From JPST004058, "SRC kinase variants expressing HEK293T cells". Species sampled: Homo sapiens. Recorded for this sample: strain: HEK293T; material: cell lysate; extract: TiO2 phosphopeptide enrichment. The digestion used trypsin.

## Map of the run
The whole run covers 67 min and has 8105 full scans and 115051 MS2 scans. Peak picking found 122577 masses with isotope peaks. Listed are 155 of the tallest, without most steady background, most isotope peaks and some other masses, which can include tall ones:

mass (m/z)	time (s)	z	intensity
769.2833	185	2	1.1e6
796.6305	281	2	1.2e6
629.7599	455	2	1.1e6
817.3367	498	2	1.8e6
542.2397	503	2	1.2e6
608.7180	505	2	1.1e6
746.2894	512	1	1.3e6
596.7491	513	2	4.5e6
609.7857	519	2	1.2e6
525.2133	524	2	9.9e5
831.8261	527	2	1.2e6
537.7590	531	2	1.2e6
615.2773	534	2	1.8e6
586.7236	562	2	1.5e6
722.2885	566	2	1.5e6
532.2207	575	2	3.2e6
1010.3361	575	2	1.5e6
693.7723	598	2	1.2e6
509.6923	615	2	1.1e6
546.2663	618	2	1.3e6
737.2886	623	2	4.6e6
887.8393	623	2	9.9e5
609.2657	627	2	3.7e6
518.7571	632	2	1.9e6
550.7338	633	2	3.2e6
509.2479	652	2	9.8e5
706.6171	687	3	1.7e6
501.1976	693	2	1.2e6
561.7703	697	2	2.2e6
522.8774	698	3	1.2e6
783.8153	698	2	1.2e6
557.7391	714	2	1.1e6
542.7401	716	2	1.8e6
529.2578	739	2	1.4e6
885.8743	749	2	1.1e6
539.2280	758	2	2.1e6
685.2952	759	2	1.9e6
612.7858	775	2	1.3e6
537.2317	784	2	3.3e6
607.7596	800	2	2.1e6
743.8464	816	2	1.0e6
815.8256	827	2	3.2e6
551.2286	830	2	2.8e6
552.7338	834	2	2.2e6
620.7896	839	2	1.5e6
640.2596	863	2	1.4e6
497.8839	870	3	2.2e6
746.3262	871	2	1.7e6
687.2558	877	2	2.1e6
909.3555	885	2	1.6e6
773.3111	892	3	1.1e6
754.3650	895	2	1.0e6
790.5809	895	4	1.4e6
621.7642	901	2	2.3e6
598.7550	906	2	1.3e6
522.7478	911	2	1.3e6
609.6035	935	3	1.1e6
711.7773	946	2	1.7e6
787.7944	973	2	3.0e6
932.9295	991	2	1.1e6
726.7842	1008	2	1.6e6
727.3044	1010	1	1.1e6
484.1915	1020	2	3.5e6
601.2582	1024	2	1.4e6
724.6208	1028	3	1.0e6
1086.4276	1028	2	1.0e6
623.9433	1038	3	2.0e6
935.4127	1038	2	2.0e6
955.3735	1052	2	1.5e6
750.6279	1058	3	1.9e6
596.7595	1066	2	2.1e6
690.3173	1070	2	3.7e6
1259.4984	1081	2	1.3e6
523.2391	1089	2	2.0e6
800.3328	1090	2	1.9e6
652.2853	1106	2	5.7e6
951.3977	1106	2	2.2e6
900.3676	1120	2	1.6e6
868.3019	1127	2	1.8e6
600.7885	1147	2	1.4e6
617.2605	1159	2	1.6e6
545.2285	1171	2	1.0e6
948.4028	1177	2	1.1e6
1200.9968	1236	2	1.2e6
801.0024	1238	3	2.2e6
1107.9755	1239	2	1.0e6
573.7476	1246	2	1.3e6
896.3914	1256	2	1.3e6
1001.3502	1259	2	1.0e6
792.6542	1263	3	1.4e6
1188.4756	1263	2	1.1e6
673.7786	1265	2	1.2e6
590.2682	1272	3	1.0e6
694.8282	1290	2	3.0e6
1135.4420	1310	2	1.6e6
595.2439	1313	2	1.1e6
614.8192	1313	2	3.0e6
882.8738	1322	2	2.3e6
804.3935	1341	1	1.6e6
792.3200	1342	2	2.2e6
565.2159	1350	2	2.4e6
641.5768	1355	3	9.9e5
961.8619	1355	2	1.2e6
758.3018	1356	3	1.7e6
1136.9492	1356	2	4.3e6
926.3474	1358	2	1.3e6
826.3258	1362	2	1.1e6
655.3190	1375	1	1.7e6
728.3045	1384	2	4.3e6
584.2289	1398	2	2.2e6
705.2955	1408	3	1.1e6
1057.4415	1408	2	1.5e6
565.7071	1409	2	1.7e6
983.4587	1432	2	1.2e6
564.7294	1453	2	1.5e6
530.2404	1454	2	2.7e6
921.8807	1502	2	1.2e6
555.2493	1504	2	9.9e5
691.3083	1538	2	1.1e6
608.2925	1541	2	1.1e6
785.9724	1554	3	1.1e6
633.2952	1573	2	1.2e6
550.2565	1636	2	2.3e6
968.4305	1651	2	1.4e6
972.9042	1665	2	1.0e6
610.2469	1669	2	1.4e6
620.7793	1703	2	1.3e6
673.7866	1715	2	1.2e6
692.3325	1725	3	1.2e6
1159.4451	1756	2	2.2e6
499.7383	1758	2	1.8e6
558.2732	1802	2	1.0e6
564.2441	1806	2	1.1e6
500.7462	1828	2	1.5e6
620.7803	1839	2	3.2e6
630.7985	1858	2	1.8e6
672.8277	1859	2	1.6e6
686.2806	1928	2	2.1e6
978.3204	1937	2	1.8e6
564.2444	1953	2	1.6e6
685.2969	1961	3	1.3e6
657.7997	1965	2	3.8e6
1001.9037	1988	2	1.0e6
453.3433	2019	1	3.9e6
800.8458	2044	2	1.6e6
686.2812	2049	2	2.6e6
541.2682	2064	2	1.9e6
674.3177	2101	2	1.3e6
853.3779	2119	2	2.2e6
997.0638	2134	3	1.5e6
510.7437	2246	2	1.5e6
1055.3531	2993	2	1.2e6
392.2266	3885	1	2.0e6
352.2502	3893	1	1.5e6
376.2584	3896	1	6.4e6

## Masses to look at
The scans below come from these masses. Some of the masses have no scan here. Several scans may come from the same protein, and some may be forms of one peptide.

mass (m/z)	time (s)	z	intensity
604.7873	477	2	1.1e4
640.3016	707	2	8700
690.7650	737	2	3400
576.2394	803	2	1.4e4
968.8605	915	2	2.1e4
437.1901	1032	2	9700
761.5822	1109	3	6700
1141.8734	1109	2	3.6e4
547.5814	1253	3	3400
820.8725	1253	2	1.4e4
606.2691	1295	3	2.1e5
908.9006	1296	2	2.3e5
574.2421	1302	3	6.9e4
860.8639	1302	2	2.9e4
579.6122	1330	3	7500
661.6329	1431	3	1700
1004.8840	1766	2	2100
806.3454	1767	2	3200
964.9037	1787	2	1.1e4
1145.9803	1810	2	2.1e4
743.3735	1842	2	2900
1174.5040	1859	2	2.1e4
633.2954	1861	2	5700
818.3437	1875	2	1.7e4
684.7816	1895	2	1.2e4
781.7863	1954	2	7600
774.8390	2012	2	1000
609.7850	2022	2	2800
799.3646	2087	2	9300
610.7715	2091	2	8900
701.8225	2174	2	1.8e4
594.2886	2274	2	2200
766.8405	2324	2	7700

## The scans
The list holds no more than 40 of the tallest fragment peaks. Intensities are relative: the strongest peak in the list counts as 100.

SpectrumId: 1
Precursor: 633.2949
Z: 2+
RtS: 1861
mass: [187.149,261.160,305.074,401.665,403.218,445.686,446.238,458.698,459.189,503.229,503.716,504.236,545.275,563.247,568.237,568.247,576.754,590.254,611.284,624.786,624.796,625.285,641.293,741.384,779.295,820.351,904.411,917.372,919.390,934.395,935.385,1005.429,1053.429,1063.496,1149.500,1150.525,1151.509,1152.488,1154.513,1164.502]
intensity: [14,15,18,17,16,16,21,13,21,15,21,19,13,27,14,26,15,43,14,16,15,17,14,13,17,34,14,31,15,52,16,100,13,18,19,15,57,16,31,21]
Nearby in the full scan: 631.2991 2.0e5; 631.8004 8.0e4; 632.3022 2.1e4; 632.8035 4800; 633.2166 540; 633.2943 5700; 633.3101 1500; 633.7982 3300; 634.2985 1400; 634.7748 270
First choice: IFANTESY[Phospho]LK (prob. 0.99)
Source protein: Nuclear cap-binding protein subunit 1 (NCBP1, Q09161)
Annotation:
y_3	503.229
y_4	590.254
y_6	820.351
y_7	934.395
y_8	1005.429
y_9	1152.488
y_9^2	576.754
b_2	261.160
b_4	446.238
y_6-H2O^2	401.665
y_7-NH3	917.372
y_7-H2O^2	458.698
y_7-NH3^2	459.189
y_9-NH3^2	568.237
p-NH3^2	624.786
p-NH3^2+i	625.285

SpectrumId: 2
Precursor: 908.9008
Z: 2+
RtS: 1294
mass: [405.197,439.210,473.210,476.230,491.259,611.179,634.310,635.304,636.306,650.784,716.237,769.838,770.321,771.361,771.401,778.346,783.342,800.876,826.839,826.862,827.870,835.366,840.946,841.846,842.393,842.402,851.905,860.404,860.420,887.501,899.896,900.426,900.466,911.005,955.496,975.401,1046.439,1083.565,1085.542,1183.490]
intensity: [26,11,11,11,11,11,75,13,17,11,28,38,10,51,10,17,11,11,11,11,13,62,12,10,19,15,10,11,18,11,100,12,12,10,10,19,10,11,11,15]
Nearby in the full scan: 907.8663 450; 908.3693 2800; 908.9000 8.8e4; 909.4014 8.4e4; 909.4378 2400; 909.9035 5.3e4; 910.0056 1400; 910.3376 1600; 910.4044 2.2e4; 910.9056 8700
First choice: FNQTY[Phospho]QLAHGTAEEK (prob. 0.98)
Source protein: Tubulin--tyrosine ligase-like protein 12 (TTLL12, Q14166)
Annotation:
y_3	405.197
y_4	476.230
y_6	634.310
y_7	771.361
y_8	842.402
y_9	955.496
y_13^2	778.346
y_14^2	835.366
b_7	975.401
b_8	1046.439
b_9	1183.490
y_13-NH3^2	769.838
y_14-NH3^2	826.862
b_4-H2O	473.210
b_5-H2O	716.237
b_14-H2O^2	826.839
p-H2O^2	899.896

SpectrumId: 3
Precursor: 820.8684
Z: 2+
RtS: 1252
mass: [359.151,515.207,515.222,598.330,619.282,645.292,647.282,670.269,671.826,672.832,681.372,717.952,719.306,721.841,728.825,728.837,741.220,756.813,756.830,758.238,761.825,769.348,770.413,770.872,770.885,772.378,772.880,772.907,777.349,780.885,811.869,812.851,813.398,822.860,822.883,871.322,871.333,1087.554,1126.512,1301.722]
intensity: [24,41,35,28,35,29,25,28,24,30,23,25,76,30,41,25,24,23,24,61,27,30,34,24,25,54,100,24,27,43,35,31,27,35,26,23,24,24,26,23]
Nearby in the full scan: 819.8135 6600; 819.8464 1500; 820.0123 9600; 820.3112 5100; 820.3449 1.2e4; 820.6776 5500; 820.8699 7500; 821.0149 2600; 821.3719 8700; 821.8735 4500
First choice: SPDSQY[Phospho]LATGTHVGK (prob. 0.99)
Source protein: Superkiller complex protein 8 (SKIC8, Q9GZS3)
Annotation:
y_6	598.330
y_8	770.413
y_13^2	728.825
y_14^2	777.349
b_5	515.207
b_6	758.238
b_7	871.322
b_13^2	719.306
y_7-H2O	681.372
y_11-NH3^2	619.282
p-H2O^2	811.869

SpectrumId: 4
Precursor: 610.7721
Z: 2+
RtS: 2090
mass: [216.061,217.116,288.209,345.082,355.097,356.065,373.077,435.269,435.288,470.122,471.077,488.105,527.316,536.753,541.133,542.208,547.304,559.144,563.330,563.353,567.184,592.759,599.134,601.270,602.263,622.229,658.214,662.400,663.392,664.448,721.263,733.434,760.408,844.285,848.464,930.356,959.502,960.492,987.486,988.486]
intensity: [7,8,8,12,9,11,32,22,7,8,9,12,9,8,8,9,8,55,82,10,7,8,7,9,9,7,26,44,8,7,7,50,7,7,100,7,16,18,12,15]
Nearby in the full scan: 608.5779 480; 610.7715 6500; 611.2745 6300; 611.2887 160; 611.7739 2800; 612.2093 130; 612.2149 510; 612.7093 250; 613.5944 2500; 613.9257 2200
First choice: Y[Phospho]EDAVQFIR (prob. 0.99)
Source protein: Protein tyrosine phosphatase type IVA 1 (PTP4A1, Q93096) (or a close relative)
Annotation:
y_2	288.209
y_3	435.269
y_4	563.330
y_5	662.400
y_6	733.434
y_7	848.464
b_2	373.077
b_3	488.105
b_4	559.144
b_5	658.214
y_8-H2O	959.502
y_8-NH3	960.492
b_4-H2O	541.133
a_2	345.082
p-NH3^2	602.263

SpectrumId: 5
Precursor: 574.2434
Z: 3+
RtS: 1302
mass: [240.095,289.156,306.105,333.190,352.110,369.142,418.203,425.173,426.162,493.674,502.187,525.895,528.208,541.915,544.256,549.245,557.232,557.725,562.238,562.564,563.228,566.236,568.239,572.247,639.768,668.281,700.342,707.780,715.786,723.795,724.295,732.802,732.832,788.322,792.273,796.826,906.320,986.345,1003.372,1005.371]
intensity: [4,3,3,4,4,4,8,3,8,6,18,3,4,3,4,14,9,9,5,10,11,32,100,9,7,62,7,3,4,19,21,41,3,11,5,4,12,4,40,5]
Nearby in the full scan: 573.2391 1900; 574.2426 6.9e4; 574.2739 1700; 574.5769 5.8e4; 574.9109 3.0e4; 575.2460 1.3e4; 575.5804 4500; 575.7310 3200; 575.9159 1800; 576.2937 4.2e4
First choice: QQEGFKPNY[Phospho]MENR (prob. 0.99)
Source protein: Paraspeckle component 1 (PSPC1, Q8WXF1)
Annotation:
y_2	289.156
y_3	418.203
y_4	549.245
y_5	792.273
y_6	906.320
y_7	1003.372
y_7^2	502.187
y_8^2	566.236
y_9^2	639.768
y_10^2	668.281
y_11^2	732.802
y_12^2	796.826
y_7-NH3	986.345
y_7-NH3^2	493.674
y_8-H2O^2	557.232
y_8-NH3^2	557.725
y_11-H2O^2	723.795
y_11-NH3^2	724.295
y_12-NH3^2	788.322
b_2-NH3	240.095
b_3-NH3	369.142
b_4-H2O	425.173
b_4-NH3	426.162
b_5-H2O	572.247
b_6-H2O	700.342
b_11-H2O^2	707.780
p-H2O^3	568.239
GFK internal	333.190

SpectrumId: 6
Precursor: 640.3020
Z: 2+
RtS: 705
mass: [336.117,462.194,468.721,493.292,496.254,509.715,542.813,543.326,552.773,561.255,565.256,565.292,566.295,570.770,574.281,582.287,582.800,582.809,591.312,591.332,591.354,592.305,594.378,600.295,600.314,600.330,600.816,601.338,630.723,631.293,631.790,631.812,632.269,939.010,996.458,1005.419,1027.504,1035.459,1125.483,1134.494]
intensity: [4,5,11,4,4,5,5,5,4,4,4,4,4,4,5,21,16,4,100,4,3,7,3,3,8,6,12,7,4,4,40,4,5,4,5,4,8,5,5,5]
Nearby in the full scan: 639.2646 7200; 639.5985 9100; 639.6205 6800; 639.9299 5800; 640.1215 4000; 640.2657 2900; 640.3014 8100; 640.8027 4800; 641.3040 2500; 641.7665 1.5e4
First choice: TASTSFEASNHK (prob. 0.60); else something else (prob. 0.40)
Source protein: U6 snRNA (guanine-N(2))-methyltransferase THUMPD2 (THUMPD2, Q9BTF0), if the peptide is right
Annotation:
p-H2O^2	631.293
p-NH3^2	631.790

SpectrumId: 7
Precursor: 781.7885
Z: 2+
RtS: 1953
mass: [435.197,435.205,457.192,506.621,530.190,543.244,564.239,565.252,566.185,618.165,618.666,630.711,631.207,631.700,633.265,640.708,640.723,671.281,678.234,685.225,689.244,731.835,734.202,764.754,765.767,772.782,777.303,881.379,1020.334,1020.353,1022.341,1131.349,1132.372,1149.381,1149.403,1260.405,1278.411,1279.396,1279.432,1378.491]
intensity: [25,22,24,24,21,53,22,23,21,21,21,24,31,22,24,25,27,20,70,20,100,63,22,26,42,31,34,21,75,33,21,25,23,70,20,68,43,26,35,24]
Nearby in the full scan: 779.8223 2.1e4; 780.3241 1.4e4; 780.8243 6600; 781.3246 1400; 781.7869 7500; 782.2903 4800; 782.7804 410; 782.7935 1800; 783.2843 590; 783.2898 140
First choice: NAVEEY[Phospho]VY[Phospho]EMR (prob. 0.99)
Source protein: Heat shock 70 kDa protein 4 (HSPA4, P34932)
Annotation:
y_3	435.205
y_4	678.234
y_5	777.303
y_6	1020.334
y_7	1149.381
y_8	1278.411
y_9^2	689.244
b_5	543.244
y_7-H2O	1131.349
y_7-H2O^2	566.185
y_8-H2O	1260.405
y_8-H2O^2	630.711
y_8-NH3^2	631.207
p-H2O^2	772.782

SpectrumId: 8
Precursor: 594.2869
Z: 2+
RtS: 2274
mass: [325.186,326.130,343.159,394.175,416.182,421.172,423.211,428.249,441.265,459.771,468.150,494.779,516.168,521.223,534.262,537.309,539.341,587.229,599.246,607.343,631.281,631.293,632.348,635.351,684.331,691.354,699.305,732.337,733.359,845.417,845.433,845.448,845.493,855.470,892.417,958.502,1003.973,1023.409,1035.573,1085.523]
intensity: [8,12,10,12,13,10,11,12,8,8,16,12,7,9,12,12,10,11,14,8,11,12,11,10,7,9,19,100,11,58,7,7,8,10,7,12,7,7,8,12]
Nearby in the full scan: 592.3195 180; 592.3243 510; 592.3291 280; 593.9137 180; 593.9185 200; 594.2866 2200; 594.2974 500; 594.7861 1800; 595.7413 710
First choice: NDLITY[Phospho]LQK (prob. 0.95)
Source protein: E3 ubiquitin-protein ligase HECTD1 (HECTD1, Q9ULT8)
Annotation:
y_4	631.281
y_5	732.337
y_6	845.417
y_6^2	423.211
y_7	958.502
b_3	343.159
b_3-NH3	326.130

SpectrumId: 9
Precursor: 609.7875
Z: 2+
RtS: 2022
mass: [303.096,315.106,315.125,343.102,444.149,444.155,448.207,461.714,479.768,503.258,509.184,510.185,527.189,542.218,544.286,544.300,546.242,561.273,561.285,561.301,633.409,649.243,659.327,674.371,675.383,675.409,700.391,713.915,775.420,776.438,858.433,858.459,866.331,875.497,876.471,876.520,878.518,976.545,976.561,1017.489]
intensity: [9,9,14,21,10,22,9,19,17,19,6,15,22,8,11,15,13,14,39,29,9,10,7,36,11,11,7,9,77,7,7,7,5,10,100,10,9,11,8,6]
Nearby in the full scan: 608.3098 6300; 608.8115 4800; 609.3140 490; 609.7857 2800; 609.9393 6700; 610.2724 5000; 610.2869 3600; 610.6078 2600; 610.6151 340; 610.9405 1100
First choice: Y[Phospho]VTTILDDAK (prob. 0.99)
Source protein: Transcription initiation factor TFIID subunit 9 (TAF9, Q16594) (or a close relative)
Annotation:
y_4	448.207
y_5	561.285
y_6	674.371
y_7	775.420
y_8	876.471
b_2	343.102
b_3	444.155
y_8-H2O	858.459
y_9-NH3^2	479.768
b_4-H2O	527.189
a_2	315.106

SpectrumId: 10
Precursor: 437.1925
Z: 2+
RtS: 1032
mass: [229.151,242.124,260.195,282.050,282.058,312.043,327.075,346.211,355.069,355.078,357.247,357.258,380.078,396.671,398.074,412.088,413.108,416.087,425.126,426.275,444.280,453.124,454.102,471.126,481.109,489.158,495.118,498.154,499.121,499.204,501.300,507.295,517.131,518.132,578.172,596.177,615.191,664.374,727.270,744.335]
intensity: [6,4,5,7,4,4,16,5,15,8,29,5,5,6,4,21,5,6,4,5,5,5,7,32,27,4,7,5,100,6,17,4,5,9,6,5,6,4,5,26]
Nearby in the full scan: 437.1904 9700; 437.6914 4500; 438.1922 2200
First choice: EY[Phospho]GSPLK (prob. 0.99)
Source protein: Cyclin-dependent kinase 11A (CDK11A, Q9UQ88) (or a close relative)
Annotation:
y_2	260.195
y_3	357.247
y_4	444.280
y_5	501.300
y_6	744.335
b_4	517.131
b_6	727.270
y_4-H2O	426.275
b_2-H2O	355.069
b_3-H2O	412.088
b_4-H2O	499.121
b_5-H2O	596.177

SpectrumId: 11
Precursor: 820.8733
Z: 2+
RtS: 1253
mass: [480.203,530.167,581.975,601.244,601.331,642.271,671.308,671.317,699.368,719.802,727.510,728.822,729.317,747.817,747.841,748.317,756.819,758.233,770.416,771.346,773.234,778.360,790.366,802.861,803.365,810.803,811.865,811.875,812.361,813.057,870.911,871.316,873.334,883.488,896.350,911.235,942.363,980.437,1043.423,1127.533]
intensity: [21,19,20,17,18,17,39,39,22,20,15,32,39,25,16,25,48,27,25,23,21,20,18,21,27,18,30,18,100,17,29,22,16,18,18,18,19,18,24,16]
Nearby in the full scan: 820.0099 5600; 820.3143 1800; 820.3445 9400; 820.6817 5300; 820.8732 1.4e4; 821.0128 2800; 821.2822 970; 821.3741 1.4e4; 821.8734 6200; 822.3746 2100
The same precursor as scan 3 and at about the same time. Shared peaks include scan 3's b_6, b_7, y_8 and y_13^2.
First choice: SPDSQY[Phospho]LATGTHVGK (prob. 0.98)
Source protein: Superkiller complex protein 8 (SKIC8, Q9GZS3)
Annotation:
y_7	699.368
y_8	770.416
y_9	883.488
y_12^2	671.317
y_13^2	728.822
b_6	758.233
b_7	871.316
b_8	942.363
b_9	1043.423
b_14^2	747.817
p-H2O^2	811.865
p-NH3^2	812.361
y_13^2+i	729.317
b_14^2+i	748.317

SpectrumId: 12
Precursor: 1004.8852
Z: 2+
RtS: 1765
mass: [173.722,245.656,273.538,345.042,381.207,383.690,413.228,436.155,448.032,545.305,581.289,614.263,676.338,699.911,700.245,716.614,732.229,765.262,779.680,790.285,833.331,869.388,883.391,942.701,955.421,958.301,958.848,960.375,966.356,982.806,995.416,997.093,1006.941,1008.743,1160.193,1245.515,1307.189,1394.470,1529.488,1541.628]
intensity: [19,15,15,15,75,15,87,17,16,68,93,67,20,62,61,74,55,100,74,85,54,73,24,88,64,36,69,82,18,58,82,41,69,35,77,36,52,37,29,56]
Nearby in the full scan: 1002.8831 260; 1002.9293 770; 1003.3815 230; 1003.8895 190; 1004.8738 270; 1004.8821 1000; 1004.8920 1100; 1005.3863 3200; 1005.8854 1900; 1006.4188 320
First choice: WNS[Phospho]PAEEGSSDC[Carbamidomethyl]EVFSK (prob. 0.85); else something else (prob. 0.15)
Source protein: Heat shock 70 kDa protein 4 (HSPA4, P34932)
Annotation:
y_3	381.207
y_14	1541.628
b_6	765.262
b_13	1529.488

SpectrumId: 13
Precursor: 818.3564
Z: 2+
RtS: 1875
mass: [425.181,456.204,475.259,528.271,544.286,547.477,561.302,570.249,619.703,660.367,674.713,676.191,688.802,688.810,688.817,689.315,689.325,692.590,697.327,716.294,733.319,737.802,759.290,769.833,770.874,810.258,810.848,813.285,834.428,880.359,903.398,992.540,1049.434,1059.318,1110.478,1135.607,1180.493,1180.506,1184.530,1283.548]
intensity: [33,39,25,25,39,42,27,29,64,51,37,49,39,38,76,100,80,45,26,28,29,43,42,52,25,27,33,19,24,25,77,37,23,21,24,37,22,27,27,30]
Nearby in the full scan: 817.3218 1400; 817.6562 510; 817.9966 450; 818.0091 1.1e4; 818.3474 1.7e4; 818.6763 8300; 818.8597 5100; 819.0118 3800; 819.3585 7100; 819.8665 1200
First choice: SGDPVNYY[Phospho]VDTAVR (prob. 0.90)
Source protein: Small ribosomal subunit protein uS3 (RPS3, P23396)
Annotation:
y_5	561.302
y_6	660.367
y_7	903.398
y_9	1180.506
y_11^2	688.817
b_5	456.204
b_6	570.249
b_7	733.319
y_8-NH3	1049.434
b_7-NH3	716.294
y_11^2+i	689.315
y_11^2+i	689.325

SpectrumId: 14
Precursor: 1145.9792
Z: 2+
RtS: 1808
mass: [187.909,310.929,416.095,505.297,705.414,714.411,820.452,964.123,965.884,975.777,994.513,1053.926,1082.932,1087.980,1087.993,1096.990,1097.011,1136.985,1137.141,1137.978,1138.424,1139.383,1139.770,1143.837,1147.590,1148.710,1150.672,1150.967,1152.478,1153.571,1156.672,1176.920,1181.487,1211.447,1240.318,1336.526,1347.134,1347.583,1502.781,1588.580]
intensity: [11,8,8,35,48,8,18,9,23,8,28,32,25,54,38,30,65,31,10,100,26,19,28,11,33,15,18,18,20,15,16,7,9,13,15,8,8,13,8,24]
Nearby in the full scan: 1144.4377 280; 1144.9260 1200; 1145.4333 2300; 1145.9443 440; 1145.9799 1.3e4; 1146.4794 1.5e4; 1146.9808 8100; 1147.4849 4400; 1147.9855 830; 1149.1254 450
First choice: KGSSS[Phospho]S[Phospho]VC[Carbamidomethyl]SVASSSDISLGSTK (prob. 0.05); else KGSS[Phospho]SS[Phospho]VC[Carbamidomethyl]SVASSSDISLGSTK (prob. 0.05); else KGS[Phospho]SSS[Phospho]VC[Carbamidomethyl]SVASSSDISLGSTK (prob. 0.05); else KGSSSS[Phospho]VC[Carbamidomethyl]S[Phospho]VASSSDISLGSTK (prob. 0.05); else something else (prob. 0.80)
Source protein: E3 ubiquitin-protein ligase HECTD1 (HECTD1, Q9ULT8), if the peptide is right
Annotation (best match):
y_5	505.297
y_7	705.414
y_10	994.513
b_10	1139.383
p-H3PO4^2	1096.990
p-H2O^2	1136.985

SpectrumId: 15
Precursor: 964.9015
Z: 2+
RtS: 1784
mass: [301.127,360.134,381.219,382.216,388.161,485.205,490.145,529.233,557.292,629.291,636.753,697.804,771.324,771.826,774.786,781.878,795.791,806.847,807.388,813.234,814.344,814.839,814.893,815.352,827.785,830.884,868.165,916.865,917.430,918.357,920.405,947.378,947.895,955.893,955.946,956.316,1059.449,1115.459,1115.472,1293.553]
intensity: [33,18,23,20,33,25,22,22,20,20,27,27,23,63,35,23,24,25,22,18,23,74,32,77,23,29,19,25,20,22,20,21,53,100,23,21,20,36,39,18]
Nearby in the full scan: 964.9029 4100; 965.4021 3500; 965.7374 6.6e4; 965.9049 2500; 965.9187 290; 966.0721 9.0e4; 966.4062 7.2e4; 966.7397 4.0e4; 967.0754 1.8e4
First choice: WNSPAEEGSSDC[Carbamidomethyl]EVFSK (prob. 0.90)
Source protein: Heat shock 70 kDa protein 4 (HSPA4, P34932)
Annotation:
y_3	381.219
y_10	1115.472
y_14^2	771.324
y_15^2	814.839
b_2	301.127
b_3	388.161
b_4	485.205
b_7	814.344
p-H2O^2	955.893

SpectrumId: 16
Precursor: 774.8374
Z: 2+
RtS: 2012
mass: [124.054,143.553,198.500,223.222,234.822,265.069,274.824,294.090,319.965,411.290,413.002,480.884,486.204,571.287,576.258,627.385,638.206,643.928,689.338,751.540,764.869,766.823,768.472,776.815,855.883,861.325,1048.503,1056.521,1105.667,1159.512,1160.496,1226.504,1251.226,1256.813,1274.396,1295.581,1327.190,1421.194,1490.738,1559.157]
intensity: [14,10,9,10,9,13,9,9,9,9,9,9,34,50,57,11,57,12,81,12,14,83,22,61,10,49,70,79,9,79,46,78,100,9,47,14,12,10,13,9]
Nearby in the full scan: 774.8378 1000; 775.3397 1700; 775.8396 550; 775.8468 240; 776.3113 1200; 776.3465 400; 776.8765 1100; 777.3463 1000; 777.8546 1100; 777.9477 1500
First choice: EM[Oxidation]LNLY[Phospho]IENEGK (prob. 0.90)
Source protein: Heat shock 70 kDa protein 4 (HSPA4, P34932)
Annotation:
y_5	576.258
y_6	689.338
y_9	1159.512
b_4-H2O	486.204

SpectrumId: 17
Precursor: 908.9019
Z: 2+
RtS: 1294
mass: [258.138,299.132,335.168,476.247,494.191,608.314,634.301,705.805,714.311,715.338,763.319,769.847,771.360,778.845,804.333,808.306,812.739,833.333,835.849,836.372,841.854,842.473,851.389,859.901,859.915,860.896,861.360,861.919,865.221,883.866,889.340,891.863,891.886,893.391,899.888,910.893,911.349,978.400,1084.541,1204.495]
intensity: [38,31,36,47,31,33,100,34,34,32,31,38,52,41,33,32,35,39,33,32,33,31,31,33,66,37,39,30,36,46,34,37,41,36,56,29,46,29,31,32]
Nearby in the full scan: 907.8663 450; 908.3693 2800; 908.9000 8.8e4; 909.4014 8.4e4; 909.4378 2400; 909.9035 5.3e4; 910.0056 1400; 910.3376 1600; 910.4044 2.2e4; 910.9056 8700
First choice: FNQT[Phospho]YQLAHGTAEEK (prob. 0.65); else FNQTY[Phospho]QLAHGTAEEK (prob. 0.25)
Source protein: Tubulin--tyrosine ligase-like protein 12 (TTLL12, Q14166)
Annotation (best match):
y_6	634.301
y_7	771.360
y_12^2	714.311
b_14^2	835.849
y_12-NH3^2	705.805
p-H3PO4^2	859.915
p-H2O^2	899.888
YQLA internal	476.247

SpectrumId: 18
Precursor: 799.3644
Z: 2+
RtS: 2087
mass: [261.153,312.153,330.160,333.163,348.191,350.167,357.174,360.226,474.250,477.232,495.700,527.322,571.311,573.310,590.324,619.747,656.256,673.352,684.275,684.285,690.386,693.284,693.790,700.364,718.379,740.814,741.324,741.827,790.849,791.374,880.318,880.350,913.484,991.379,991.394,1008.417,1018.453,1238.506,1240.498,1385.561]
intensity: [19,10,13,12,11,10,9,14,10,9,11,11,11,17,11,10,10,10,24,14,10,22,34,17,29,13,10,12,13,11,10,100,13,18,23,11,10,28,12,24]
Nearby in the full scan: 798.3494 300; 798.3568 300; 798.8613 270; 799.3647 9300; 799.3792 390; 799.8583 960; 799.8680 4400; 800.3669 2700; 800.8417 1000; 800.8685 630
First choice: VLFTEQPETY[Phospho]YK (prob. 0.50); else VLFTEQPETYY[Phospho]K (prob. 0.40)
Source protein: Integrator complex subunit 1 (INTS1, Q8N201)
Annotation (best match):
y_6	880.350
y_7	1008.417
y_9	1238.506
y_9^2	619.747
y_10	1385.561
y_10^2	693.284
b_3	360.226
b_5	590.324
b_6	718.379
y_7-NH3	991.379
y_7-H2O^2	495.700
y_10-H2O^2	684.285
y_11-H2O^2	740.814
y_11-NH3^2	741.324
b_6-H2O	700.364
a_6	690.386
p-NH3^2	790.849
y_10^2+i	693.790
y_11-NH3^2+i	741.827

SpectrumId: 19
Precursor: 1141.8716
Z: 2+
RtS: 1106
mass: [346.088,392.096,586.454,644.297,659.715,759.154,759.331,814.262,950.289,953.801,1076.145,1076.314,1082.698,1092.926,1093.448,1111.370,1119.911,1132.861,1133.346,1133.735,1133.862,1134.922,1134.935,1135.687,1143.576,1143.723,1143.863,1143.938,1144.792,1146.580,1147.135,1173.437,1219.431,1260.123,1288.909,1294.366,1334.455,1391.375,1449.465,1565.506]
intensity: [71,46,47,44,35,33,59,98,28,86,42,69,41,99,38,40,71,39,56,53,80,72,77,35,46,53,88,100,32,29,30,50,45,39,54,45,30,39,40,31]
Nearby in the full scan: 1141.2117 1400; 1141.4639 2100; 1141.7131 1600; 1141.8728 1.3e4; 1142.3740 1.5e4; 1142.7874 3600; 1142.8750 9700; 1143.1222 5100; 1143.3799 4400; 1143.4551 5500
First choice: KREDDDDDDDDDDDY[Phospho]DNL (prob. 0.90)
Source protein: Transcription initiation factor TFIID subunit 9 (TAF9, Q16594)
Annotation:
y_10	1294.366
b_5	644.297
b_6	759.331
b_10	1219.431
b_11	1334.455
b_12	1449.465
b_17^2	1076.314
y_11-H2O	1391.375
p-H2O^2	1132.861
p-NH3^2	1133.346
DDD internal	346.088

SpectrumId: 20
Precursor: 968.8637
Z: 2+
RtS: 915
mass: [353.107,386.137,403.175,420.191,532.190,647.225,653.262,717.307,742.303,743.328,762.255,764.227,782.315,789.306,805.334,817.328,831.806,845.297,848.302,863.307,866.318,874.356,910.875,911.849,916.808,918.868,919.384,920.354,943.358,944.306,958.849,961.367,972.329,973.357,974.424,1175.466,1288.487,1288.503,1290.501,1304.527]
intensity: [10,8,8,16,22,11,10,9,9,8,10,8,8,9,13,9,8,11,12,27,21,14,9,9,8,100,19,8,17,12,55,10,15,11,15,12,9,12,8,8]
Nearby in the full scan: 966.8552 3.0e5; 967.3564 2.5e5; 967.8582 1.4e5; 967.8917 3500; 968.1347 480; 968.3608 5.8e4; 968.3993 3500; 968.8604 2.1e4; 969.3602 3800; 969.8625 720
First choice: VVIDGS[Phospho]WHS[Phospho]FDEDDR (prob. 0.60); else something else (prob. 0.40)
Source protein: NACHT, LRR and PYD domains-containing protein 5 (NLRP5, P59047), if the peptide is right
Annotation:
b_8	974.424
b_10	1288.487
b_11-H3PO4^2	653.262

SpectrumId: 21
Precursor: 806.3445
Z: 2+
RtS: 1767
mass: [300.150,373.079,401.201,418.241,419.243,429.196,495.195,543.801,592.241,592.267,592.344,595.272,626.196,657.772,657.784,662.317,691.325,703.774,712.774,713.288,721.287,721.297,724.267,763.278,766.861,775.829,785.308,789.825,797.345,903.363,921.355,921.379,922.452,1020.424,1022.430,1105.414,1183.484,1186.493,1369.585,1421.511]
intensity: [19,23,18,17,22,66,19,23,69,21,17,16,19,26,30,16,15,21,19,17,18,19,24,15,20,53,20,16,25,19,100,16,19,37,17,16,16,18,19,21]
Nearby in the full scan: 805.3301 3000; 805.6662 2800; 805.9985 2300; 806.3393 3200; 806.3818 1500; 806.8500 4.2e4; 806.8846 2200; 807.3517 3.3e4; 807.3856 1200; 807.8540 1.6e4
First choice: AVEEYVY[Phospho]EMRDK (prob. 0.99)
Source protein: Heat shock 70 kDa protein 4 (HSPA4, P34932)
Annotation:
y_3	418.241
y_6	921.355
y_7	1020.424
y_8	1183.484
y_8^2	592.241
y_10^2	721.287
b_3	300.150
b_4	429.196
b_5	592.267
b_6	691.325
y_10-NH3^2	712.774
a_4	401.201
p-H2O^2	797.345
Y[Phospho]E internal	373.079

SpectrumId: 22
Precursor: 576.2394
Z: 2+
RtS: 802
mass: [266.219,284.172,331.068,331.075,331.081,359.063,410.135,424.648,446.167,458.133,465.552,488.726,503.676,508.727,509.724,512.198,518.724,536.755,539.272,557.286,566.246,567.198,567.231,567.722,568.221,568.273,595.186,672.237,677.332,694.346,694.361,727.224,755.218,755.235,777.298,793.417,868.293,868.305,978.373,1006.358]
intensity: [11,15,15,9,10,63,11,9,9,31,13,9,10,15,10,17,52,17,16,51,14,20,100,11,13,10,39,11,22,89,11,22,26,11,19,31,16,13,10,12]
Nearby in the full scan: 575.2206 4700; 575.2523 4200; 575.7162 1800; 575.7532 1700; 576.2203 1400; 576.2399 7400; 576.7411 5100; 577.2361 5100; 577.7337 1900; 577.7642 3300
First choice: DY[Phospho]VHC[Carbamidomethyl]LHK (prob. 0.99)
Source protein: Integrator complex subunit 1 (INTS1, Q8N201)
Annotation:
y_2	284.172
y_4	557.286
y_5	694.346
y_6	793.417
y_7^2	518.724
b_2	359.063
b_3	458.133
b_4	595.186
b_5	755.218
b_6	868.305
y_4-H2O	539.272
a_2	331.068
a_4	567.198
a_5	727.224
p-H2O^2	567.231
p-NH3^2	567.722
p-NH3^2+i	568.221

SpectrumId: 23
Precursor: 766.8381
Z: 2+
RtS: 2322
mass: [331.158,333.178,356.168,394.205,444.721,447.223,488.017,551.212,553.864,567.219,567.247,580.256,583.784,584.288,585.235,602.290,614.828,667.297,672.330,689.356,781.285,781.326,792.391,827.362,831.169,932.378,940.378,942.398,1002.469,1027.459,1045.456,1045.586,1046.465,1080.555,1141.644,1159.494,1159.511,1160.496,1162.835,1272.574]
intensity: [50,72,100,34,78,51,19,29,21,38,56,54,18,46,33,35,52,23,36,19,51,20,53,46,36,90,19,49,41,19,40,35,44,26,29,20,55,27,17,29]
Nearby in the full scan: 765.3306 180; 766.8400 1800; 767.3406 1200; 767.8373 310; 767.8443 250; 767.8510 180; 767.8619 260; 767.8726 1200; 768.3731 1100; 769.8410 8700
First choice: EMLNLY[Phospho]IENEGK (prob. 0.99)
Source protein: Heat shock 70 kDa protein 4 (HSPA4, P34932)
Annotation:
y_3	333.178
y_4	447.223
y_6	689.356
y_7	932.378
y_8	1045.456
y_9	1159.511
y_9^2	580.256
y_10	1272.574
y_6-NH3	672.330
y_8-H2O	1027.459
b_3-H2O	356.168
b_7-NH3	940.378
y_8+i	1046.465

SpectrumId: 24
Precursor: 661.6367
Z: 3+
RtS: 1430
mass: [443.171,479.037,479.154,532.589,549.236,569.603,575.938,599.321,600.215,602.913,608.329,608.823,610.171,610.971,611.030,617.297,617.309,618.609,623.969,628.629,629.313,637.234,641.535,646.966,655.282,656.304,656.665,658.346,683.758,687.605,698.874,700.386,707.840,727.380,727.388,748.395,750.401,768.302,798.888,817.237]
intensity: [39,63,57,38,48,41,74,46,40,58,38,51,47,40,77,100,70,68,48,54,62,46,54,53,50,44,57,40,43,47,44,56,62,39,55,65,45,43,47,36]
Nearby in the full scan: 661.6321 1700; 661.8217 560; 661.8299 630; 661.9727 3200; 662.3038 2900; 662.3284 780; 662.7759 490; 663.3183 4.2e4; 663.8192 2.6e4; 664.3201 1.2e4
First choice: not identified

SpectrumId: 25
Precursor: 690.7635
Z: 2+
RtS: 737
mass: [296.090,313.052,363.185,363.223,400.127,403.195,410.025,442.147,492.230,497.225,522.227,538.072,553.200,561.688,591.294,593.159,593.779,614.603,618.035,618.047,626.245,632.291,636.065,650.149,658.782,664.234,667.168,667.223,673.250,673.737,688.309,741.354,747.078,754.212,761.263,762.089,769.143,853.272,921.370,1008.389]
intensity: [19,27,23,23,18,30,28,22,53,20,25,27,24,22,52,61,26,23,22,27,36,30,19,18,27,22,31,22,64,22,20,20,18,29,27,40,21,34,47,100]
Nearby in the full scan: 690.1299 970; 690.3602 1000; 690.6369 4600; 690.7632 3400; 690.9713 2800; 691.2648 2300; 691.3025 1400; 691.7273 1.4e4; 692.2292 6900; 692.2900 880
First choice: EQDSY[Phospho]SVESEK (prob. 0.90); else EQDS[Phospho]YSVESEK (prob. 0.05)
Source protein: Histone acetyltransferase KAT6A (KAT6A, Q92794)
Annotation (best match):
y_3	363.185
y_4	492.230
y_5	591.294
y_7	921.370
y_8	1008.389
y_10^2	626.245
y_9-H2O^2	553.200

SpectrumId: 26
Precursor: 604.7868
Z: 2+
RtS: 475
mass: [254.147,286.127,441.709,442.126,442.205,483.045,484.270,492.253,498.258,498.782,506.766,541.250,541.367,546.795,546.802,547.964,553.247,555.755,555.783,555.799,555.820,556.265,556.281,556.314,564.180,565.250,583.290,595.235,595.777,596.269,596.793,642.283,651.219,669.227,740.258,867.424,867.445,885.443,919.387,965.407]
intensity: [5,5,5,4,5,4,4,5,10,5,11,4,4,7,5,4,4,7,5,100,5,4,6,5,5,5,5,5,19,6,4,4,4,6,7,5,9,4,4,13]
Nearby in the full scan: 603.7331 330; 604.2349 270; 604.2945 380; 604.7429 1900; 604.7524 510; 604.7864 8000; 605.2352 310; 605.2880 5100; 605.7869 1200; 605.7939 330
First choice: RDS[Phospho]TEAPKPK (prob. 0.65); else RDST[Phospho]EAPKPK (prob. 0.25)
Source protein: Integrator complex subunit 1 (INTS1, Q8N201)
Annotation (best match):
b_5	669.227
b_6	740.258
b_8	965.407
b_4-H3PO4	442.205
b_5-H2O	651.219
b_5-H3PO4^2	286.127
b_6-H3PO4	642.283
b_8-H3PO4	867.424
p-H3PO4^2	555.799
p-H2O^2	595.777
p-NH3^2	596.269

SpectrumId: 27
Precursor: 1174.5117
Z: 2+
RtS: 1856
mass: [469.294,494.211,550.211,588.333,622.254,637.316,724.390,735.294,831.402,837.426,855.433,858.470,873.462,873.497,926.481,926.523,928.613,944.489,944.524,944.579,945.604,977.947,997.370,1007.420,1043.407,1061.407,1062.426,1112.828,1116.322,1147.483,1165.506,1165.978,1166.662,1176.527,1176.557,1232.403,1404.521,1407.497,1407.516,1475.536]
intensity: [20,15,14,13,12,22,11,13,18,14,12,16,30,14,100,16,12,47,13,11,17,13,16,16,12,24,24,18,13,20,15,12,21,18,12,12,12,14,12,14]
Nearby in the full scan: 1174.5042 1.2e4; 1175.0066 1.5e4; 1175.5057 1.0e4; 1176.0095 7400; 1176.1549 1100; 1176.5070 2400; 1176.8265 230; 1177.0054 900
First choice: LLLEETSSAPQEQY[Phospho]GEC[Carbamidomethyl]GEK (prob. 0.90)
Source protein: Histone acetyltransferase KAT6A (KAT6A, Q92794)
Annotation:
y_5	622.254
y_11	1404.521
y_12	1475.536
y_18^2	1061.407
b_4	469.294
b_8	873.462
b_9	944.489
b_8-H2O	855.433
b_9-H2O	926.481
p-H2O^2	1165.506
p-NH3^2	1165.978

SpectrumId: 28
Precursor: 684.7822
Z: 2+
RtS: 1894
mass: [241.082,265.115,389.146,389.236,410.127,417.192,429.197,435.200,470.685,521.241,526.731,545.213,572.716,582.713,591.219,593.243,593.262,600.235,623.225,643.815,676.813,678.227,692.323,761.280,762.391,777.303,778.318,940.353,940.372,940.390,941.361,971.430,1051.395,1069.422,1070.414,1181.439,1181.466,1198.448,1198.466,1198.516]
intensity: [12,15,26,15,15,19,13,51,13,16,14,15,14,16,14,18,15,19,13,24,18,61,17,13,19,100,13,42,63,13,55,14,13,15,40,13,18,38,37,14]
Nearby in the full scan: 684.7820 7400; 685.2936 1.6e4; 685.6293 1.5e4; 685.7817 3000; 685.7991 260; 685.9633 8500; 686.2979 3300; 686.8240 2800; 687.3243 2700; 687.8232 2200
Against scan 7, this peptide measures about 194.01 Da lighter. Recurring here: that scan's y_3, y_4 and y_5.
First choice: AVEEYVY[Phospho]EMR (prob. 0.99)
Source protein: Heat shock 70 kDa protein 4 (HSPA4, P34932)
Annotation:
y_3	435.200
y_4	678.227
y_5	777.303
y_5^2	389.146
y_6	940.372
y_6^2	470.685
y_7	1069.422
y_8	1198.448
b_4	429.197
y_3-H2O	417.192
y_7-H2O	1051.395
y_8-NH3	1181.439
y_8-NH3^2	591.219

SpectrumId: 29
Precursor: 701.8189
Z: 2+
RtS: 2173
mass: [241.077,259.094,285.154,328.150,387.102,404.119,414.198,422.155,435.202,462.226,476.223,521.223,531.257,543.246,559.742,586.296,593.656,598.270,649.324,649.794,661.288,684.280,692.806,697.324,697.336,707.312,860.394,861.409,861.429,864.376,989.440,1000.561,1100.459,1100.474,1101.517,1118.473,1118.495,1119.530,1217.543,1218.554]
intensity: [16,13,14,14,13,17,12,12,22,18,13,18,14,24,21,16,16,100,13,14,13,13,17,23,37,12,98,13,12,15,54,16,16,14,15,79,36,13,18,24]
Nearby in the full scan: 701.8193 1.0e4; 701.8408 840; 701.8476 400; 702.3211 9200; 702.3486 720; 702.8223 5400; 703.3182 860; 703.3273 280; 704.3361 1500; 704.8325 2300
Relative to scan 7, the neutral mass is about 159.94 Da lighter. Recurring here: scan 7's b_5 and y_3. Shifted by that mass: that scan's y_6 to 860.394, y_7 to 989.440, y_8 to 1118.473.
First choice: NAVEEYVYEMR (prob. 0.99)
Source protein: Heat shock 70 kDa protein 4 (HSPA4, P34932)
Annotation:
y_3	435.202
y_4	598.270
y_5	697.336
y_6	860.394
y_7	989.440
y_8	1118.473
y_8^2	559.742
y_9	1217.543
b_3	285.154
b_4	414.198
b_5	543.246
y_8-H2O	1100.474
p-H2O^2	692.806
EE internal	259.094
EEY internal	422.155
VEEY internal	521.223
y_9+i	1218.554

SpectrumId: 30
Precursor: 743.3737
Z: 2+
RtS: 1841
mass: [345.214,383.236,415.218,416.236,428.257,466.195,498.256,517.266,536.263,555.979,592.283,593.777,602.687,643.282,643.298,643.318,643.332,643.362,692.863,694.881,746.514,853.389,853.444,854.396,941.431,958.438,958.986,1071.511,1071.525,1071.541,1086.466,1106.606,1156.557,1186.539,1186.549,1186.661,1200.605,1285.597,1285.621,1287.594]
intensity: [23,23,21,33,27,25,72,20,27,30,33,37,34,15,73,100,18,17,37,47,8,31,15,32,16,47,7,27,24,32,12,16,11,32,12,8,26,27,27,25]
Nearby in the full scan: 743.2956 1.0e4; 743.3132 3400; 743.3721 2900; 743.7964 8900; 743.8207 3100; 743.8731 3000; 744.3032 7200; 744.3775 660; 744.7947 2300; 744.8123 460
First choice: TVVDLSEVY[Phospho]KPR (prob. 0.99)
Source protein: Coiled-coil domain-containing protein 93 (CCDC93, Q567U6)
Annotation:
y_4	643.298
y_7	958.438
y_8	1071.525
y_8^2	536.263
y_9	1186.549
y_9^2	593.777
y_10	1285.621
y_10^2	643.318
b_4	415.218
b_9	1086.466
y_3-NH3	383.236
y_6-H2O	853.389
y_6-H2O+i	854.396

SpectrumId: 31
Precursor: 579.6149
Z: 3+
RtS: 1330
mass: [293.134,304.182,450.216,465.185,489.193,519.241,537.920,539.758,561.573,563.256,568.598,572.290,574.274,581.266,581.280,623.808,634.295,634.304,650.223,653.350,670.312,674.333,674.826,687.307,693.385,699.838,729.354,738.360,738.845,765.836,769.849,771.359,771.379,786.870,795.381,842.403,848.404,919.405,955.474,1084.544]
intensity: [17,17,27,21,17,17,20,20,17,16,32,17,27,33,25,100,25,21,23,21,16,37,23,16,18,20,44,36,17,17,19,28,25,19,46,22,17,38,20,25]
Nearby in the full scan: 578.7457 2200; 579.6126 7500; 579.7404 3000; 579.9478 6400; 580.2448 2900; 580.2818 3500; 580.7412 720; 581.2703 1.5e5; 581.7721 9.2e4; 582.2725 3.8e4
Relative to scan 2, the neutral mass is about 79.96 Da lighter. Recurring here: scan 2's y_6, y_7, y_8 and y_9. Shifted by that mass, divided by the ion's charge: that scan's y_13^2 to 738.360, y_14^2 to 795.381.
First choice: FNQTYQLAHGTAEEK (prob. 0.99)
Source protein: Tubulin--tyrosine ligase-like protein 12 (TTLL12, Q14166)
Annotation:
y_6	634.304
y_7	771.359
y_8	842.403
y_9	955.474
y_11^2	623.808
y_12^2	674.333
y_13^2	738.360
y_14^2	795.381
y_13-H2O^2	729.354
b_14-H2O^2	786.870

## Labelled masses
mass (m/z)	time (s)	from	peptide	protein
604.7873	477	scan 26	RDS[Phospho]TEAPKPK (site uncertain)	INTS1
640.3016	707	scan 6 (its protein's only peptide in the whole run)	TASTSFEASNHK (uncertain)	THUMPD2, if the peptide is right (rests on one peptide)
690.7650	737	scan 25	EQDSY[Phospho]SVESEK (site uncertain)	KAT6A
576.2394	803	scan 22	DY[Phospho]VHC[Carbamidomethyl]LHK	INTS1
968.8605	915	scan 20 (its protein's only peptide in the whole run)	VVIDGS[Phospho]WHS[Phospho]FDEDDR (uncertain)	NLRP5, if the peptide is right (rests on one peptide)
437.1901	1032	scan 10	EY[Phospho]GSPLK	CDK11A (or a close relative)
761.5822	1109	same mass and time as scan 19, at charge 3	KREDDDDDDDDDDDY[Phospho]DNL	TAF9
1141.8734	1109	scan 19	KREDDDDDDDDDDDY[Phospho]DNL	TAF9
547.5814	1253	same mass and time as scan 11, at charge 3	SPDSQY[Phospho]LATGTHVGK	SKIC8
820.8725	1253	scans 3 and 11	SPDSQY[Phospho]LATGTHVGK	SKIC8
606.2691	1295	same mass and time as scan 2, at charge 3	FNQTY[Phospho]QLAHGTAEEK	TTLL12
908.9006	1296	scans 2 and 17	FNQTY[Phospho]QLAHGTAEEK	TTLL12
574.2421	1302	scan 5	QQEGFKPNY[Phospho]MENR	PSPC1
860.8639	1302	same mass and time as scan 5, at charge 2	QQEGFKPNY[Phospho]MENR	PSPC1
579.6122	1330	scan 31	FNQTYQLAHGTAEEK	TTLL12
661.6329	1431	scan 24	not assigned	-
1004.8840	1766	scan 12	WNS[Phospho]PAEEGSSDC[Carbamidomethyl]EVFSK	HSPA4
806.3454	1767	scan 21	AVEEYVY[Phospho]EMRDK	HSPA4
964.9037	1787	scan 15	WNSPAEEGSSDC[Carbamidomethyl]EVFSK	HSPA4
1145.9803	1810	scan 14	KGSSS[Phospho]S[Phospho]VC[Carbamidomethyl]SVASSSDISLGSTK (only a guess)	HECTD1, if the peptide is right
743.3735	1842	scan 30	TVVDLSEVY[Phospho]KPR	CCDC93
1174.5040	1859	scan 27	LLLEETSSAPQEQY[Phospho]GEC[Carbamidomethyl]GEK	KAT6A
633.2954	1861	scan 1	IFANTESY[Phospho]LK	NCBP1
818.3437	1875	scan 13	SGDPVNYY[Phospho]VDTAVR	RPS3
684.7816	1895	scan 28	AVEEYVY[Phospho]EMR	HSPA4
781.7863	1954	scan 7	NAVEEY[Phospho]VY[Phospho]EMR	HSPA4
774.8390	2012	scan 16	EM[Oxidation]LNLY[Phospho]IENEGK	HSPA4
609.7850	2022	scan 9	Y[Phospho]VTTILDDAK	TAF9 (or a close relative)
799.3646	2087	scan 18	VLFTEQPETY[Phospho]YK (site uncertain)	INTS1
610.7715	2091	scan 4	Y[Phospho]EDAVQFIR	PTP4A1 (or a close relative)
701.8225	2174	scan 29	NAVEEYVYEMR	HSPA4
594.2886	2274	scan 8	NDLITY[Phospho]LQK	HECTD1
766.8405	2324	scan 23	EMLNLY[Phospho]IENEGK	HSPA4

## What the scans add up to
- Scans 7, 12, 15, 16, 21, 23, 28 and 29: 5 peptides of Heat shock 70 kDa protein 4 (HSPA4, P34932). These scans cover residues 406-422, 592-603 and 619-631 of its 840 residues.
- Scans 9 and 19: 2 peptides of Transcription initiation factor TFIID subunit 9 (TAF9, Q16594). These scans cover residues 46-55 and 247-264 of its 264 residues. 1 of the peptides could also come from a close relative.
- Scans 18, 22 and 26: 3 peptides of Integrator complex subunit 1 (INTS1, Q8N201). These scans cover residues 607-626 and 1316-1325 of its 2190 residues.
- Scans 25 and 27: 2 peptides of Histone acetyltransferase KAT6A (KAT6A, Q92794). These scans cover residues 823-833 and 886-905 of its 2004 residues.